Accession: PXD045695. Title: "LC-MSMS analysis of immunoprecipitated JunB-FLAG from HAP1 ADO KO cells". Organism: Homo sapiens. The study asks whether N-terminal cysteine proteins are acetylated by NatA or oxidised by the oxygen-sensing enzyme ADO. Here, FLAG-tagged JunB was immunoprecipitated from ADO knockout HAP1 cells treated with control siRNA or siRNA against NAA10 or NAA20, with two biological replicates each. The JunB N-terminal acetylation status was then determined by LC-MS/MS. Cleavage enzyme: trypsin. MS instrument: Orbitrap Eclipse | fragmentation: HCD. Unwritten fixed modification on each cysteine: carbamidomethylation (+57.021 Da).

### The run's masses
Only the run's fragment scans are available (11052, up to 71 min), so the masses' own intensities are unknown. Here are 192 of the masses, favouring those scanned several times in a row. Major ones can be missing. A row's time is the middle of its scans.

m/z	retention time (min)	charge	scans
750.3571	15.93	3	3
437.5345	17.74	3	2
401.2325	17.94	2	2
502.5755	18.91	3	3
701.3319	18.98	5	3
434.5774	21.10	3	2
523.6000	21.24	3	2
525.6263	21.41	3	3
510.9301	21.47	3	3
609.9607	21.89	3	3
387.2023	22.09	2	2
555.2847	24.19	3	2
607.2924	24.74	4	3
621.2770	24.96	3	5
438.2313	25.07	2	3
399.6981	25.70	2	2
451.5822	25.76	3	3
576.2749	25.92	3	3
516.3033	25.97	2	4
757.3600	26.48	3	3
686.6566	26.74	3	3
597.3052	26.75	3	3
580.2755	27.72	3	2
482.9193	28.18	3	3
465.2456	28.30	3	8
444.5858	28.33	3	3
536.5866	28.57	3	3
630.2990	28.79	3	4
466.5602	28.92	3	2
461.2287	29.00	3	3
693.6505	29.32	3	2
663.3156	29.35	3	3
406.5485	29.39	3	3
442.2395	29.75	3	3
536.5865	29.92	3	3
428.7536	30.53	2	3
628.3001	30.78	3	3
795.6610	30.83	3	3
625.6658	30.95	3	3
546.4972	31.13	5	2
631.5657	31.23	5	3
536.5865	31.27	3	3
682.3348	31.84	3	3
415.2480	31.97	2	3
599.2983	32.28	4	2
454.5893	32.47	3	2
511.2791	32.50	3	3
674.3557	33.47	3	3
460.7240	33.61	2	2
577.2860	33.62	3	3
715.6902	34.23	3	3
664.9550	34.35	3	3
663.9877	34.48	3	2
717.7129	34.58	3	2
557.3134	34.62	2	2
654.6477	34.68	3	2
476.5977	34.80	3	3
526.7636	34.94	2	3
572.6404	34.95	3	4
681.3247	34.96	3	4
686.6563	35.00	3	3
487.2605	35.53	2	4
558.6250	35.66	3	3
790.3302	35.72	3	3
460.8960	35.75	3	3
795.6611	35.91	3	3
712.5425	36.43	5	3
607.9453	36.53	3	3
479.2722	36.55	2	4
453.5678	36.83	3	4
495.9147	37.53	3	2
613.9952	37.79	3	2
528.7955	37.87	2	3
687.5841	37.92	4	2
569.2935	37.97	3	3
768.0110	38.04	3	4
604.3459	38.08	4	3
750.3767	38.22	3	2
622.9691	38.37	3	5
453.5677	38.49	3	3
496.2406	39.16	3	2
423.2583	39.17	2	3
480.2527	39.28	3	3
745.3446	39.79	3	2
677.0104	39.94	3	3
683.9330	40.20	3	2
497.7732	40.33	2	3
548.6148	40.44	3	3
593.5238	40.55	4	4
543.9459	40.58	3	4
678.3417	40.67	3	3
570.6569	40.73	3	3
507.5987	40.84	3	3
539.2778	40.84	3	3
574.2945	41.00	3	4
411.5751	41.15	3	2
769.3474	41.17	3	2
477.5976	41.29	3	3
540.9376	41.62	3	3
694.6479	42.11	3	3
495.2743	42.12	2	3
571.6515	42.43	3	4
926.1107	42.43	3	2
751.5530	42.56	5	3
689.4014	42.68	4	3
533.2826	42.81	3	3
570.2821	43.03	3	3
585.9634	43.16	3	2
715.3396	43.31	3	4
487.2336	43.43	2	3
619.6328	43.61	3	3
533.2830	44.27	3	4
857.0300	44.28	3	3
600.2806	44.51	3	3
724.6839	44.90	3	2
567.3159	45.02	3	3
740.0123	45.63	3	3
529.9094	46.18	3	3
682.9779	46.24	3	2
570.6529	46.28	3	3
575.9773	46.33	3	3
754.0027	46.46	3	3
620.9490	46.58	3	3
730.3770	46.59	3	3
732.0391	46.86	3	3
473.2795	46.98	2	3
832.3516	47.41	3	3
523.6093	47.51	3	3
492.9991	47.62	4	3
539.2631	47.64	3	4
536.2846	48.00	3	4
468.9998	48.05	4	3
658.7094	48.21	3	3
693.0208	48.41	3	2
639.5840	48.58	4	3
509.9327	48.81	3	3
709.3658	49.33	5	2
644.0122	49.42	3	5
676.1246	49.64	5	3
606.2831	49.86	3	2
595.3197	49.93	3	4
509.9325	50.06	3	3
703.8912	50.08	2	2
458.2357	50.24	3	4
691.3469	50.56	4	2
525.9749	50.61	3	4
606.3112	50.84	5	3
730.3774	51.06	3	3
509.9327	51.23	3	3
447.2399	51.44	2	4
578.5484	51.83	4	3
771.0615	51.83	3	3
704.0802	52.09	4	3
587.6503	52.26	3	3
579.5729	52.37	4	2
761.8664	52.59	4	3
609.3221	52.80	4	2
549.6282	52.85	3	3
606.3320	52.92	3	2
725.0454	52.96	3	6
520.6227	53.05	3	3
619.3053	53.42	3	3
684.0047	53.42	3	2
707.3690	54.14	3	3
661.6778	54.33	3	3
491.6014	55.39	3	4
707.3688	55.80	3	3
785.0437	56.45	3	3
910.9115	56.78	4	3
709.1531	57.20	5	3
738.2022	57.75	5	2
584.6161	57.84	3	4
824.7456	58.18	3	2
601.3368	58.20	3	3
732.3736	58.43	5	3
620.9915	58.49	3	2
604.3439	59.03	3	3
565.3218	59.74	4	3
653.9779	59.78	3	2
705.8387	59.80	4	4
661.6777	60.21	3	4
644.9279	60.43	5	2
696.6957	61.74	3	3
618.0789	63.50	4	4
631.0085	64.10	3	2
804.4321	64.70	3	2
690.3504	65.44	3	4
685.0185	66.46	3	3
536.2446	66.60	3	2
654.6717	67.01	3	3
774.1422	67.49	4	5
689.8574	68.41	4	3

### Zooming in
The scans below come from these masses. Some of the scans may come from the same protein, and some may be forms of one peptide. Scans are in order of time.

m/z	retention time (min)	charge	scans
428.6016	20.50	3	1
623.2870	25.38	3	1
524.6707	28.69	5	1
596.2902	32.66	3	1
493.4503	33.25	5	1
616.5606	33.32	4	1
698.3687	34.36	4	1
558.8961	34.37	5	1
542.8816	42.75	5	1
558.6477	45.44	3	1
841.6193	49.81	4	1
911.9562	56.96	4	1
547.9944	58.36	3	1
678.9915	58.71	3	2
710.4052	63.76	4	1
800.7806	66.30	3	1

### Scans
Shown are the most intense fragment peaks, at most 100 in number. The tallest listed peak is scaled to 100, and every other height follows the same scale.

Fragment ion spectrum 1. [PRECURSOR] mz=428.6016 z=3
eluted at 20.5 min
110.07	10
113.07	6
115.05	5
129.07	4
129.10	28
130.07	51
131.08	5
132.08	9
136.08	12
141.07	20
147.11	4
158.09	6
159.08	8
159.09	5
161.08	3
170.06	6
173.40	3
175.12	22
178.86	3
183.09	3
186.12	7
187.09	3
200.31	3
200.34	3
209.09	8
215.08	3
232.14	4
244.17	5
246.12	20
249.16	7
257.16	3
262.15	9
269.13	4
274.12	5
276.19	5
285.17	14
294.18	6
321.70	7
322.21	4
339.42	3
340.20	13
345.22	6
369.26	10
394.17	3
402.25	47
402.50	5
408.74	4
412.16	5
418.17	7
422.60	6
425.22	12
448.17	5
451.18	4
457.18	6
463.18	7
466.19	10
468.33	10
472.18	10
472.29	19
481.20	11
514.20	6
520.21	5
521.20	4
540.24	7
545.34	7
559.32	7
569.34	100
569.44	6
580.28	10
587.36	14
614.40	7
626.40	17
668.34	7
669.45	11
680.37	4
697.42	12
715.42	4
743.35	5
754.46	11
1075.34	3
Leading candidate: RVLVTGAGKGIGR
Probability: 99%
Labelled peaks: y4 402.25, y1 175.12, b6 626.40, y6 587.36, b8 754.46, b3 369.26, b4 468.33, parent-H2O+++ 422.60, y3 345.22, y6++ 294.18, y1-NH3 158.09, b5-H2O++ 276.19, y9++ 408.74, y8 715.42, y2 232.14, y5-NH3++ 257.16

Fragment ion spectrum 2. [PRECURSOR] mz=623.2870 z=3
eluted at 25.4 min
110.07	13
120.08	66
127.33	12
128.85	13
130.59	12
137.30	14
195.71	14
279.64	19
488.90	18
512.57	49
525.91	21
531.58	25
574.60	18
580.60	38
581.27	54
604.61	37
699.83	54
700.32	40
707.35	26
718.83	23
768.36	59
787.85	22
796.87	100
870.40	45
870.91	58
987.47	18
Leading candidate: GAFGHERYENGAFQER
Probability: 90%
Labelled peaks: y13++ 796.87, imm F 120.08, y12++ 768.36, b10++ 581.27, y11++ 699.83, y14++ 870.40, y14+++ 580.60, y6 707.35, y13+++ 531.58, b13++ 718.83, y13-H2O++ 787.85, imm H 110.07

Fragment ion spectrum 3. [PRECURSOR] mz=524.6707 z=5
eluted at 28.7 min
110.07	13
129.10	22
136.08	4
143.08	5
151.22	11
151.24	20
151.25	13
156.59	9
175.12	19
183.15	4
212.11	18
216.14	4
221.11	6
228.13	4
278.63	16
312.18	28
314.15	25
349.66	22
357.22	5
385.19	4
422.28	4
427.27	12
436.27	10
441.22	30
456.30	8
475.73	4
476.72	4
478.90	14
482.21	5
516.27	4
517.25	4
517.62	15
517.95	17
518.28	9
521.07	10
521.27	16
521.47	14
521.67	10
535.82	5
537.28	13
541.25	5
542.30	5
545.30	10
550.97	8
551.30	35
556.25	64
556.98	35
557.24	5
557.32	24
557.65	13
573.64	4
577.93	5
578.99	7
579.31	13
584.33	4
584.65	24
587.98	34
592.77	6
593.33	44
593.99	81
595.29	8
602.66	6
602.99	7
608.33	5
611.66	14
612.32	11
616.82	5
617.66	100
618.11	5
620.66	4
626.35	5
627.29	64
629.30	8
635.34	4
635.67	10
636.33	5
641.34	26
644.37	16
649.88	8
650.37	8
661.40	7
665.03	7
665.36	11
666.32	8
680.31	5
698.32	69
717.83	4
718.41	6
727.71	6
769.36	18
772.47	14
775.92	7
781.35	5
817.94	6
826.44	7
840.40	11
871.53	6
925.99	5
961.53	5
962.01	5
Leading candidate: RISVTSKVQADIHDTQAAAADEHR
Probability: 99%
Labelled peaks: b17+++ 617.66, b16+++ 593.99, y6 698.32, y5 627.29, y4 556.25, b11++ 593.33, b15+++ 551.30, y3 441.22, y2 312.18, b18+++ 641.34, y5++ 314.15, y6++ 349.66, y1 175.12, y3-H2O++ 212.11, y7 769.36, b14+++ M+1 517.95, b6 644.37, parent-NH3^5 521.27, y4++ 278.63, b14+++ 517.62, parent-NH3^5 M+1 521.47, b7 772.47, y13+++ 478.90, imm H 110.07, b8-H2O++ 427.27, b19+++ M+1 665.36, y8 840.40, parent-H2O^5 521.07, b8++ 436.27, parent-NH3^5 M+2 521.67, y2++ 156.59, b12++ 649.88, b4 456.30, b15++ 826.44, b14++ 775.92, b19+++ 665.03, y11++ 592.77, y3++ 221.11, b13++ 718.41, b15-NH3++ 817.94, b8 871.53, b3 357.22, y6-H2O 680.31, AA internal 143.08, b17++ 925.99, b10++ 535.82, b11-H2O++ 584.33, SK internal 216.14, y7++ 385.19, y9-H2O++ 475.73, VQ internal 228.13

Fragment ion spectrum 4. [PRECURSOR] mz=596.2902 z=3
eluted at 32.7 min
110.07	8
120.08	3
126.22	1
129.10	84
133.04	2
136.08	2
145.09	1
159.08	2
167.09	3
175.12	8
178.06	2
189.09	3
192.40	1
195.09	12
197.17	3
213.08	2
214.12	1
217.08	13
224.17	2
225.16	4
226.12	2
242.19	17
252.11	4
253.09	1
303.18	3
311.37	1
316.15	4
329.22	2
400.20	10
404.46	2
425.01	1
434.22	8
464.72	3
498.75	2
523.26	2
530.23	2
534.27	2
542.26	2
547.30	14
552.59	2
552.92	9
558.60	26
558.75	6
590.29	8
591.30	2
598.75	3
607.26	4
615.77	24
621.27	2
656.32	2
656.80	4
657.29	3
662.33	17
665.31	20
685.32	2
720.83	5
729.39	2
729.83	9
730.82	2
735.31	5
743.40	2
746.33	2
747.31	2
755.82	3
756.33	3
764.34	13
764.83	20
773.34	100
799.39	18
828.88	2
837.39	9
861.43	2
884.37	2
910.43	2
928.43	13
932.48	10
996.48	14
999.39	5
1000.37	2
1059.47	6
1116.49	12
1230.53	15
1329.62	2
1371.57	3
Leading candidate: LKSEVNGMEHDLMQR
Probability: 99%
Labelled peaks: y13++ 773.34, y14+++ 558.60, y10++ 615.77, y11++ 665.31, y13-NH3++ 764.83, y6 799.39, y5 662.33, b2 242.19, y10 1230.53, y4 547.30, y7 928.43, y13-H2O++ 764.34, SE internal 217.08, y9 1116.49, y6++ 400.20, y14++ 837.39, y12++ 729.83, parent-H2O+++ 590.29, y1 175.12, imm H 110.07, y3 434.22, y9++ 558.75, y8 1059.47, y12-H2O++ 720.83, SEV internal 316.15, y10-NH3++ 607.26, b2-NH3 225.16, y2 303.18, SE-CO internal 189.09, y7++ 464.72, b3 329.22, y14-NH3++ 828.88, y8++ 530.23, b2-H2O 224.17, VN internal 214.12, HD internal 253.09

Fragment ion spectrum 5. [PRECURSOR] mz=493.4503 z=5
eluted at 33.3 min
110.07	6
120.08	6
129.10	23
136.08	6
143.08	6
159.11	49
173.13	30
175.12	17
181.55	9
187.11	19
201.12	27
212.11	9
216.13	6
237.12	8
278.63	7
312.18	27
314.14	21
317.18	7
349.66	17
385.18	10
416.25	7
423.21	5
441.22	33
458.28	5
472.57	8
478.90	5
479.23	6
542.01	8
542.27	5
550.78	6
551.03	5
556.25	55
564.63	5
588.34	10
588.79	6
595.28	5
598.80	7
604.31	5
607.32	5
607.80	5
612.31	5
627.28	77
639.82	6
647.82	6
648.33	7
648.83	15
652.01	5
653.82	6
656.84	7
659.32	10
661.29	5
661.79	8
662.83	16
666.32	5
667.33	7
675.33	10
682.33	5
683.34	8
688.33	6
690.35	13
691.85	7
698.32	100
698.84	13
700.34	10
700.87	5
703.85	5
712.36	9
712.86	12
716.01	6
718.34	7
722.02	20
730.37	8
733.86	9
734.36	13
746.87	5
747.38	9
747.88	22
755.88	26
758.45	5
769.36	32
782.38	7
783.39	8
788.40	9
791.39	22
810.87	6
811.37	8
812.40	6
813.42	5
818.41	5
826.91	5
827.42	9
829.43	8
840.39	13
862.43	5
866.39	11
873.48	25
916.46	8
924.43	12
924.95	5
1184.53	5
Compared with scan 3, the neutral mass is about 156.10 Da lighter. Shared peaks include that scan's y5, y5++, y6, y6++, y7, y7++, y8 and y13+++. Shifted by that mass: scan 3's b3 to 201.12 (b2 here).
Leading candidate: ISVTSKVQADIHDTQAAAADEHR
Probability: 99%
Labelled peaks: y6 698.32, y5 627.28, y4 556.25, SV-CO internal 159.11, y3 441.22, y7 769.36, a2 173.13, y2 312.18, b2 201.12, y5++ 314.14, y20+++ 722.02, SV internal 187.11, y6++ 349.66, y1 175.12, y8 840.39, y17++ 924.43, y16-NH3++ 866.39, y18+++ 659.32, y7++ 385.18, y3-H2O++ 212.11, y15++ M+1 811.37, y12++ M+1 661.79, VTSK internal 416.25, y4++ 278.63, TSK internal 317.18, y13+++ M+1 479.23, AA internal 143.08, y15++ 810.87, SK internal 216.13, imm H 110.07, y19+++ 688.33, y12++ 661.29, y3-H2O 423.21, y13+++ 478.90, y11 1184.53

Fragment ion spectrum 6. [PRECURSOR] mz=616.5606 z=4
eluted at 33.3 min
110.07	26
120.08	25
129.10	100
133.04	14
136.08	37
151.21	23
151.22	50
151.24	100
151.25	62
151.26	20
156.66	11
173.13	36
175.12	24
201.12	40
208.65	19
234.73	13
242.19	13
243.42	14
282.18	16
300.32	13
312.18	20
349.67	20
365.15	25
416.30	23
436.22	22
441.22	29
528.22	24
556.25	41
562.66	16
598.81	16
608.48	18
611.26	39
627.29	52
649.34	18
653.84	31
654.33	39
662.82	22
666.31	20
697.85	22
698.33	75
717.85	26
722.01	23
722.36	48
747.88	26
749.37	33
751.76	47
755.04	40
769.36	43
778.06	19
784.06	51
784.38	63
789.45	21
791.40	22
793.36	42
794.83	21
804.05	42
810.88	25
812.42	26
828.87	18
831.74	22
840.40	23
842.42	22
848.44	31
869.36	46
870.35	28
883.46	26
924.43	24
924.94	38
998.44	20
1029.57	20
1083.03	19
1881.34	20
The same neutral mass as scan 5, at another charge and at about the same time. The peaks in common include that scan's y5, y6, y6++, y7, y8, y15++, y17++ and y20+++.
Leading candidate: ISVTSKVQADIHDTQAAAADEHR
Probability: 99%
Labelled peaks: y6 698.33, y5 627.29, y22+++ 784.06, y7 769.36, y4 556.25, b2 201.12, y21+++ 755.04, a2 173.13, y3 441.22, y13++ 717.85, b17++ 883.46, b15++ 812.42, imm H 110.07, y15++ 810.88, y17++ 924.43, y1 175.12, y8 840.40, y20+++ 722.01, y6++ 349.67, y2 312.18, b10 1029.57, b3-H2O 282.18

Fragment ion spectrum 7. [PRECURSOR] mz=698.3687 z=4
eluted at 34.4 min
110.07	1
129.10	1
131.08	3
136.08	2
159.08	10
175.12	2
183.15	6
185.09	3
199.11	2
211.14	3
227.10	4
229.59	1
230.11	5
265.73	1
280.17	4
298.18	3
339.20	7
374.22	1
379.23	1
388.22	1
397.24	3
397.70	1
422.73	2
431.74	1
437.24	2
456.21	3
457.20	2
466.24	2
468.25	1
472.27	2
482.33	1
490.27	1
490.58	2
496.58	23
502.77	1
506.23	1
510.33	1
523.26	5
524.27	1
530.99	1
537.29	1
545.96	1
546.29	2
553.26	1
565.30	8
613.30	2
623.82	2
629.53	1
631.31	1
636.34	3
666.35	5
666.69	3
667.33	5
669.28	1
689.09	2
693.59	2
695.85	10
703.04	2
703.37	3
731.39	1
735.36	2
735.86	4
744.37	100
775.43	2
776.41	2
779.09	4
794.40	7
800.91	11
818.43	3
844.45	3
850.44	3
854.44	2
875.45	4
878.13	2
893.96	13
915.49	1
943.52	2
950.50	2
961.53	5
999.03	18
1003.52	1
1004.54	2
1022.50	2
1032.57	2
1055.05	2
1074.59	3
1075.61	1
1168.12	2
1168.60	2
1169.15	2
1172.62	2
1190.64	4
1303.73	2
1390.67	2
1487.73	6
Leading candidate: SAAPEPIQPISVIPGSGGEKGSHKYQR
Probability: 99%
Labelled peaks: y14++ 744.37, y14+++ 496.58, y19++ 999.03, y17++ 893.96, y15++ 800.91, y13++ 695.85, b2 159.08, PEPIQ internal 565.30, b8 794.40, PIQ internal 339.20, y14 1487.73, PI-CO internal 183.15, b3 230.11, b7 666.35, y12++ 667.33, PIS-H2O internal 280.17, y22+++ 779.09, y14-NH3++ 735.86, PE internal 227.10, b12 1190.64, y7 875.45, y6 818.43, PI internal 211.14, a2 131.08, PIS internal 298.18, PISV internal 397.24, y16++ 850.44, b5 456.21, b12-H2O 1172.62, PEPI internal 437.24, b10 1004.54, PE-CO internal 199.11, y11++ 623.82, y24+++ 854.44, b13 1303.73, y18++ 950.50, y1 175.12, y14-H2O++ 735.36, y22++ 1168.12, y3 466.24, y13 1390.67, imm Y 136.08, y25+++ 878.13, imm H 110.07, PISVI internal 510.33, y8 1003.52, b6 553.26, y5 731.39, EPIQ internal 468.25

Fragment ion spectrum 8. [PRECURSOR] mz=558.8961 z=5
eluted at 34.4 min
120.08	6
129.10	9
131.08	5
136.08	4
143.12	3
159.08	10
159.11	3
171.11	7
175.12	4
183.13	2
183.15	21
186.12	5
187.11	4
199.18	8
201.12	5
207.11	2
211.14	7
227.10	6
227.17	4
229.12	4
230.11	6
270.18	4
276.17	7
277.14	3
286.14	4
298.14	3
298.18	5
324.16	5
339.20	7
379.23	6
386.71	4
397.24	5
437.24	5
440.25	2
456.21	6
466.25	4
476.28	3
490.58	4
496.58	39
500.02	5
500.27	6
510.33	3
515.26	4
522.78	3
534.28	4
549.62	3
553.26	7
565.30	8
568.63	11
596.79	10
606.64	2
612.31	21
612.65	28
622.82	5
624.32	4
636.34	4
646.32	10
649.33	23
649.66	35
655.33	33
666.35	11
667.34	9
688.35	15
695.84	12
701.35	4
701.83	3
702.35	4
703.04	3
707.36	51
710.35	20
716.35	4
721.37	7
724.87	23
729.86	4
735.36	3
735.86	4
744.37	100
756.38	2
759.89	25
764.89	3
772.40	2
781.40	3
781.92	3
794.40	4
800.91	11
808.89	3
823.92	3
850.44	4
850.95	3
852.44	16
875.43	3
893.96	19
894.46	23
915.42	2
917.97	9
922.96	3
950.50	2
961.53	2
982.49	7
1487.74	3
The same neutral mass as scan 7, at another charge and at about the same time. Shared peaks include scan 7's y12++, y13++, y14, y14++, y14+++, y15++, y17++ and y18++.
Leading candidate: SAAPEPIQPISVIPGSGGEKGSHKYQR
Probability: 99%
Labelled peaks: y14++ 744.37, y14+++ 496.58, y17++ M+1 894.46, y17++ 893.96, y13++ 695.84, b7 666.35, y15++ 800.91, b2 159.08, y12++ 667.34, PEPIQ internal 565.30, PIQ internal 339.20, b6 553.26, b5 456.21, b3 230.11, PIS internal 298.18, PEP internal 324.16, PISV internal 397.24, a2 131.08, PEPI internal 437.24, b8 794.40, y15+++ 534.28, y1 175.12, y14-NH3++ 735.86, y3 466.25, imm Y 136.08, y14-H2O++ 735.36, PISVI internal 510.33, y14 1487.74, APE internal 298.14, y18++ 950.50

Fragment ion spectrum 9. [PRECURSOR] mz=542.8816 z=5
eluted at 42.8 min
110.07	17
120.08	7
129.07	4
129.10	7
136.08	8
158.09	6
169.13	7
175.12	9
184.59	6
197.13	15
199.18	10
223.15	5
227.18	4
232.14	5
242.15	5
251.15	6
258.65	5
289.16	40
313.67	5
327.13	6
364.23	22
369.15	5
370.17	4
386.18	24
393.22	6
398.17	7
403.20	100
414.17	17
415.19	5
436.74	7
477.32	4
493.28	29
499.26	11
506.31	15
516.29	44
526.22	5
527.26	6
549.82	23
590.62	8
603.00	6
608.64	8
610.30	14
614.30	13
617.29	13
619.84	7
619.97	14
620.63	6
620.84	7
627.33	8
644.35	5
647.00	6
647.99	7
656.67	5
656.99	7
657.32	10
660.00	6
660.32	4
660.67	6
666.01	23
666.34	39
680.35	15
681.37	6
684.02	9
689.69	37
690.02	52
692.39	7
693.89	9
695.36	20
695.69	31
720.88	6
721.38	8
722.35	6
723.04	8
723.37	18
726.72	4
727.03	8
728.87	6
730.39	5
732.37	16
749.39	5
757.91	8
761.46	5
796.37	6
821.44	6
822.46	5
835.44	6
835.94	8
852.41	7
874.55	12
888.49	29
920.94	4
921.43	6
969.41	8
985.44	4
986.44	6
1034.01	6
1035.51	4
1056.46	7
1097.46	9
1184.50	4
Leading candidate: LLHINLGIHSPSSYHPGDGAQLNGGR
Probability: 99%
Labelled peaks: y4 403.20, b20+++ M+1 690.02, y5 516.29, y3 289.16, b19+++ M+1 666.34, b20+++ 689.69, y4-NH3 386.18, b19+++ 666.01, b10++ 549.82, b3 364.23, imm H 110.07, b21+++ 732.37, b9++ 506.31, b8 874.55, y5-NH3 499.26, a2 199.18, y1 175.12, b14-H2O++ 757.91, y6-NH3 627.33, b15++ M+1 835.94, imm Y 136.08, PGDGA internal 398.17, y1-NH3 158.09, b18+++ 647.00, b20++ 1034.01, PGDG internal 327.13, b15++ 835.44, LH internal 251.15, y5++ 258.65, b7 761.46, y2 232.14, LH-CO internal 223.15, QL internal 242.15, PGDGAQ internal 526.22, y6 644.35, b4 477.32, GA internal 129.07, b2 227.18

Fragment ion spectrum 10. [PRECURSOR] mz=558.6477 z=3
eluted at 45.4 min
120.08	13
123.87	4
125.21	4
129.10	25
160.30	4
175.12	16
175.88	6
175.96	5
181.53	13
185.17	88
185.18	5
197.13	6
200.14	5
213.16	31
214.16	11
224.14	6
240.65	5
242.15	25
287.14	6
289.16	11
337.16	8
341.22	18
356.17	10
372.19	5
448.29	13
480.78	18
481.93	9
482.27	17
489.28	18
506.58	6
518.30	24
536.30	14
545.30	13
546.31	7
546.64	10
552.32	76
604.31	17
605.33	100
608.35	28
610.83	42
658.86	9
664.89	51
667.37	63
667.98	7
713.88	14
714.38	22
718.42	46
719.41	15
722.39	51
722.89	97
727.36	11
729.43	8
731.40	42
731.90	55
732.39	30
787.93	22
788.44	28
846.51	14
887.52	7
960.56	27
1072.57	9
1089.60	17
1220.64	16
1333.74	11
Leading candidate: VLQLMENKISTIER
Probability: 99%
Labelled peaks: y5 605.33, y12-NH3++ 722.89, a2 185.17, y11++ 667.37, y12++ M+1 731.90, y12-H2O++ 722.39, y6 718.42, y12++ 731.40, y10++ 610.83, b2 213.16, y8 960.56, LQ internal 242.15, y4 518.30, y13++ 787.93, b3 341.22, y8++ 480.78, y9 1089.60, y10 1220.64, y1 175.12, y7 846.51, y9-H2O++ 536.30, y9++ 545.30, LQ-CO internal 214.16, y11-NH3++ 658.86, y9-NH3 1072.57, y2-NH3 287.14

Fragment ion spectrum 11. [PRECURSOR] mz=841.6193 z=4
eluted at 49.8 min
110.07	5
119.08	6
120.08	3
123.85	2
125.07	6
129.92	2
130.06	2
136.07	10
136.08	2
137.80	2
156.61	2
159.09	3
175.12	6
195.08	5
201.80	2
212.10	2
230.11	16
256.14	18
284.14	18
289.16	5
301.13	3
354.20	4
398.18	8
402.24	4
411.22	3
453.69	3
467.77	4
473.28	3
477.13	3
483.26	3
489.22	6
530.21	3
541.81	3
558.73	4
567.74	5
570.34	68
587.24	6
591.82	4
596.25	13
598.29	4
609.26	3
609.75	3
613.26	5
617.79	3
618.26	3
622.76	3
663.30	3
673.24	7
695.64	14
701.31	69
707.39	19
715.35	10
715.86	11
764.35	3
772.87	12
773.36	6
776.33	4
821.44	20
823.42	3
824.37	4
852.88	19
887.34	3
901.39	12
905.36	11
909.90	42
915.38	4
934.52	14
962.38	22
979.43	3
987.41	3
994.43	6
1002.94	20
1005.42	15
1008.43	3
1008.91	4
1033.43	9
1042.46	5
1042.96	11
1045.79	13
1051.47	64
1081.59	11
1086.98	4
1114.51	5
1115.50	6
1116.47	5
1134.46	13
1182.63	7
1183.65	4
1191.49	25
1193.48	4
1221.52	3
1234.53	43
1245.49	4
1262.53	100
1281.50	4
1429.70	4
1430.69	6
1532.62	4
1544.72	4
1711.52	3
Leading candidate: TQPRDEDYEGAPWNCDSCTFLNHPALNR
Probability: 99%
Labelled peaks: b11 1262.53, y17+++ 701.31, y5 570.34, y17++ 1051.47, a11 1234.53, y15++ 909.90, b10 1191.49, y16++ 1002.94, y7 821.44, y14++ 852.88, y6 707.39, PW-CO internal 256.14, PW internal 284.14, b2 230.11, b8 1005.42, y8 934.52, b10++ 596.25, b9 1134.46, y13++ 772.87, y15-NH3++ 901.39, y9 1081.59, y12++ M+1 715.86, y17-NH3++ 1042.96, imm Y 136.07, y12++ 715.35, PWN internal 398.18, y10 1182.63, PWNCD internal 673.24, y16-NH3++ 994.43, y12 M+1 1430.69, y1 175.12, y19++ 1115.50, b10-H2O++ 587.24, y2 289.16, b9-H2O 1116.47, b9++ 567.74, y17-H2O++ 1042.46, imm H 110.07, PRDED internal 613.26, y18++ 1086.98, b9-H2O++ 558.73, y12 1429.70, y6++ 354.20, b5 598.29, y3 402.24, y13 1544.72, b11-NH3 1245.49, y10++ 591.82, y4 473.28, b8-H2O 987.41, imm F 120.08, y13-NH3++ 764.35, b11-H2O++ 622.76, b4 483.26, imm W 159.09, WN internal 301.13, y7++ 411.22, b2-H2O 212.10

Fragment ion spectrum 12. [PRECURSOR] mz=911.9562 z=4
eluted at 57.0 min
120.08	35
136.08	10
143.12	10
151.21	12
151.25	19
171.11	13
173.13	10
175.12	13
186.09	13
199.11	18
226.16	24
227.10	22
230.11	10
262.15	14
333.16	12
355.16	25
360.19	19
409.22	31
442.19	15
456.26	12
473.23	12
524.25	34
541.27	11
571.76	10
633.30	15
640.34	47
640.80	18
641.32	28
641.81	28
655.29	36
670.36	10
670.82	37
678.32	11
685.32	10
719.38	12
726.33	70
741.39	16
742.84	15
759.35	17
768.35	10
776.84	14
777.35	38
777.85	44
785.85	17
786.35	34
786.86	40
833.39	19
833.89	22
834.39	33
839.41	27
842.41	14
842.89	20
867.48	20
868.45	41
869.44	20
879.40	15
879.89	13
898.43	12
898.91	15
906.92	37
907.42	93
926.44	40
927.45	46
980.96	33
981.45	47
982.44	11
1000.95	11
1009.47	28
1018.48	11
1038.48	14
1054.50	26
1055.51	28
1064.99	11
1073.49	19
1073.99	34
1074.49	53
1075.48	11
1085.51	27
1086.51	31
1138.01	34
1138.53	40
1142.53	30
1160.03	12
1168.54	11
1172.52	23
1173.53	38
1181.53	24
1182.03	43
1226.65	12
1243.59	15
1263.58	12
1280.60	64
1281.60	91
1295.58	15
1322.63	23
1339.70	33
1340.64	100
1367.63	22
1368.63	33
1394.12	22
Leading candidate: GISSQPKPPFSVNPVYITYTQPTGPSCTPSPSPR
Probability: 90%
Labelled peaks: y13 1340.64, y14-NH3++ 726.33, y6 640.34, y13++ 670.82, imm F 120.08, b13 1339.70, y25-NH3++ 1368.63, y10 M+1 1086.51, y11 1142.53, y19++ 1055.51, y10 1085.51, y13-H2O 1322.63, y32++++ 869.44, PVY internal 360.19, y7 741.39, y12 1243.59, y15-NH3++ 776.84, b2 171.11, y1 175.12, y4 456.26, b5 473.23, imm Y 136.08, y11++ 571.76, b13++ 670.36, a2 143.12
Further peaks fit a co-eluting peptide: TPVQDHRSEQSSMSIEFGQESPEQSLAMDFSR, charge 4, m/z 910.91; its peaks: b2 199.11, y2 262.15, y3 409.22, y4 524.25, b5 541.27, y5 655.29, y7 839.41, y8 926.44, y9 1054.50, y11 1280.60, y12 1367.63

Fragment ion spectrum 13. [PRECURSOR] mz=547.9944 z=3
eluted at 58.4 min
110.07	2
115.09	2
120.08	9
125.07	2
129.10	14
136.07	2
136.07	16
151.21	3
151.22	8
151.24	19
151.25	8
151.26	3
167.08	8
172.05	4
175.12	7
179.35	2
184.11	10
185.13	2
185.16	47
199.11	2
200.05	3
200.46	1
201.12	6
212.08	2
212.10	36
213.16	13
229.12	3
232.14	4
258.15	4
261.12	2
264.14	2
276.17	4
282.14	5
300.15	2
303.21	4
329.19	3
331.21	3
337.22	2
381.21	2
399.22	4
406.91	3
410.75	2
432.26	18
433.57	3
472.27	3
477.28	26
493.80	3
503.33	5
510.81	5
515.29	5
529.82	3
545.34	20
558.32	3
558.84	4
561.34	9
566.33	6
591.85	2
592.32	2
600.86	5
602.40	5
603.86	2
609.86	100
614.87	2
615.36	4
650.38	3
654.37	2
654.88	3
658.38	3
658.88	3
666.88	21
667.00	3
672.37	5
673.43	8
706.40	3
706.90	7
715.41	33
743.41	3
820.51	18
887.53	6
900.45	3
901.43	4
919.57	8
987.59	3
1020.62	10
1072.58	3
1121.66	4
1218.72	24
Leading candidate: VIPNPTTVFKITVGR
Probability: 99%
Labelled peaks: y11++ 609.86, a2 185.16, PN internal 212.10, y13++ 715.41, y13+++ 477.28, y11 1218.72, y12++ 666.88, y5 545.34, y7 820.51, y4 432.26, b2 213.16, PN-CO internal 184.11, y9 1020.62, imm F 120.08, y10++ 561.34, y6 673.43, y8 919.57, y13-NH3++ 706.90, y1 175.12, TV internal 201.12, y11-H2O++ 600.86, PTT-H2O internal 282.14, y9++ 510.81, PTTV internal 399.22, y10 1121.66, y2 232.14, y3 331.21, y13-H2O++ 706.40, y12-NH3++ M+1 658.88, y12-NH3++ 658.38, y6++ 337.22, y7++ 410.75, PT internal 199.11, PTT internal 300.15

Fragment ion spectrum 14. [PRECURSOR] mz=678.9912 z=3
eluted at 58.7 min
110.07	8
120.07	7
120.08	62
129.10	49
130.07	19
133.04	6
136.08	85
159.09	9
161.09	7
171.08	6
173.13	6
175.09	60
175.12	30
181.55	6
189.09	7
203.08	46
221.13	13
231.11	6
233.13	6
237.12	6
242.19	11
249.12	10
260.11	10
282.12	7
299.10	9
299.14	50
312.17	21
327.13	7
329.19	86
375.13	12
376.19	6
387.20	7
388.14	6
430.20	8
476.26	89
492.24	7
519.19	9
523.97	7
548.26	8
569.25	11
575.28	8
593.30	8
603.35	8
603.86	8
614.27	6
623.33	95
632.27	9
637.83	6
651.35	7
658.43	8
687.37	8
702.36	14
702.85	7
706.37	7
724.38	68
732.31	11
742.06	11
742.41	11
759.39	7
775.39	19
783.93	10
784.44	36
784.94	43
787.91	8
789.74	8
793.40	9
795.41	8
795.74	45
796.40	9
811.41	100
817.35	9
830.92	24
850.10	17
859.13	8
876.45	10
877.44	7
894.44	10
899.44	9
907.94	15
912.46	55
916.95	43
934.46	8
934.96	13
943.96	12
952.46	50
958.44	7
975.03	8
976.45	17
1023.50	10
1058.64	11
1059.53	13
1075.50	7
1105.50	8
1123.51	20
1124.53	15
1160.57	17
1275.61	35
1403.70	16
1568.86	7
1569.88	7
Leading candidate: SRAASVGRCSM(+15.99)PEGPFPGR
Probability: 40%
Other contenders: other 60%
Labelled peaks: y4 476.26, y3 329.19, imm F 120.08, y1 175.12, y3-NH3 312.17, y7 759.39, b5++ 237.12, imm C(cam) 133.04

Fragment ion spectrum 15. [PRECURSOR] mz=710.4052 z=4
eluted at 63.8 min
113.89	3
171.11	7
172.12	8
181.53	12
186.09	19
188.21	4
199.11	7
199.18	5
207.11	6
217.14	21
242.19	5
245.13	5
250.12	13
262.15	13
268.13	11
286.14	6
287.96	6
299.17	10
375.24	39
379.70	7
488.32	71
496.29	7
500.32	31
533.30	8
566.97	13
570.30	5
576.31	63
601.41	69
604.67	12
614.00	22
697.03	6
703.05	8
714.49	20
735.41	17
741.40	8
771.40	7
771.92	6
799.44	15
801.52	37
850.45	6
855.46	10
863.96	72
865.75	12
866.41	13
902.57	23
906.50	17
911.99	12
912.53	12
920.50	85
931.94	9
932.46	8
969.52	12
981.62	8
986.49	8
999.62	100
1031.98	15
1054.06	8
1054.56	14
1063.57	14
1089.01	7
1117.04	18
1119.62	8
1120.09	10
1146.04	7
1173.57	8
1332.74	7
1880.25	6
Leading candidate: GQLKQWLDLHLHQEIPTSLLILSR
Probability: 99%
Labelled peaks: y9 999.62, b15++ 920.50, b14++ 863.96, y4 488.32, y5 601.41, b14+++ 576.31, y3 375.24, y7 801.52, y9++ 500.32, y8 902.57, b15+++ 614.00, y6 714.49, b2 186.09, b12++ 735.41, b13++ 799.44, b18-NH3++ 1054.56, y2 262.15, b8 969.52, b15-NH3++ 911.99, PTS-H2O internal 268.13, b3 299.17, y9-H2O 981.62, b19++ 1119.62, b18-H2O++ 1054.06, b13+++ 533.30, b6 741.40, b11 1332.74, PT internal 199.11, PT-CO internal 171.11, PTS internal 286.14, LK internal 242.19

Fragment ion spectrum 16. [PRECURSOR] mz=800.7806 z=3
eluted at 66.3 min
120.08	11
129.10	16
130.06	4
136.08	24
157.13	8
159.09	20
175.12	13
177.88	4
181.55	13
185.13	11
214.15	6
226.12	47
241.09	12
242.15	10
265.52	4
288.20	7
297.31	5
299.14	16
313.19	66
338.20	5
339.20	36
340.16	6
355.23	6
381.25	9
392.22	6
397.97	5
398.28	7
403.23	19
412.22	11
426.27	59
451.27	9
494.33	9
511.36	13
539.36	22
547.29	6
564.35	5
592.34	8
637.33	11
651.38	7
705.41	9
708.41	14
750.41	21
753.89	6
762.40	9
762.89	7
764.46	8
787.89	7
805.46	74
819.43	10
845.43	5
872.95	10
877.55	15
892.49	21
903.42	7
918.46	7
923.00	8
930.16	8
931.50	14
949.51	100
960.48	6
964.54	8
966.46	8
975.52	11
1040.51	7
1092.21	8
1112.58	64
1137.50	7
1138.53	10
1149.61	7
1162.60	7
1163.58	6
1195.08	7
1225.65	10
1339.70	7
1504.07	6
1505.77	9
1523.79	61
Leading candidate: ALQILPQIPSNLYGSPGSIYIR
Probability: 99%
Labelled peaks: y9 949.51, y7 805.46, b3 313.19, y10 1112.58, y14 1523.79, b4 426.27, PQ internal 226.12, LPQ internal 339.20, imm Y 136.08, b5 539.36, y8 892.49, y7++ 403.23, PSN internal 299.14, b8 877.55, y17++ 931.50, y6 708.41, y1 175.12, a5 511.36, IPSN internal 412.22, b2 185.13, PQIPSN internal 637.33, LQ internal 242.15, y11 1225.65, y14-H2O 1505.77, y14++ 762.40, y3 451.27, a2 157.13, b7 764.46, y5 651.38, a4 398.28, y2 288.20, y12 1339.70, LQ-CO internal 214.15, LQI internal 355.23, y14-NH3++ 753.89, y4 564.35

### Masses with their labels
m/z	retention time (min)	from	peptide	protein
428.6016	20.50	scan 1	RVLVTGAGKGIGR	DCXR
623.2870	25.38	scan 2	GAFGHERYENGAFQER	DTYMK
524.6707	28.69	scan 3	RISVTSKVQADIHDTQAAAADEHR	TAB3
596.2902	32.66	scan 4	LKSEVNGMEHDLMQR	TAB3
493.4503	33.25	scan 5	ISVTSKVQADIHDTQAAAADEHR	TAB3
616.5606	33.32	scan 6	ISVTSKVQADIHDTQAAAADEHR	TAB3
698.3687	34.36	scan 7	SAAPEPIQPISVIPGSGGEKGSHKYQR	TAB3
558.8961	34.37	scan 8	SAAPEPIQPISVIPGSGGEKGSHKYQR	TAB3
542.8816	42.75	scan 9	LLHINLGIHSPSSYHPGDGAQLNGGR	TAB3
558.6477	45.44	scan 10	VLQLMENKISTIER	SLIT2
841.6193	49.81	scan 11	TQPRDEDYEGAPWNCDSCTFLNHPALNR	TAB3
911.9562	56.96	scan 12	GISSQPKPPFSVNPVYITYTQPTGPSCTPSPSPR	TAB3
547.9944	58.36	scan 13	VIPNPTTVFKITVGR	TAB3
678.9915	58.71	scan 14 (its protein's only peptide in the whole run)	SRAASVGRCSM(+15.99)PEGPFPGR (only a guess)	PCDHB16, if the peptide is right (rests on one peptide)
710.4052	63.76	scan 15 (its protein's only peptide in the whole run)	GQLKQWLDLHLHQEIPTSLLILSR	LETM1 (rests on one peptide)
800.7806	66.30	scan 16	ALQILPQIPSNLYGSPGSIYIR	TAB3

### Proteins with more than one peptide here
- Scans 3, 4, 5, 6, 7, 8, 9, 11, 12, 13 and 16: 9 peptides of TGF-beta-activated kinase 1 and MAP3K7-binding protein 3 (TAB3, Q8N5C8). These scans cover residues 71-96, 212-233, 413-461, 477-503, 543-557, 643-666 and 675-702 of its 712 residues.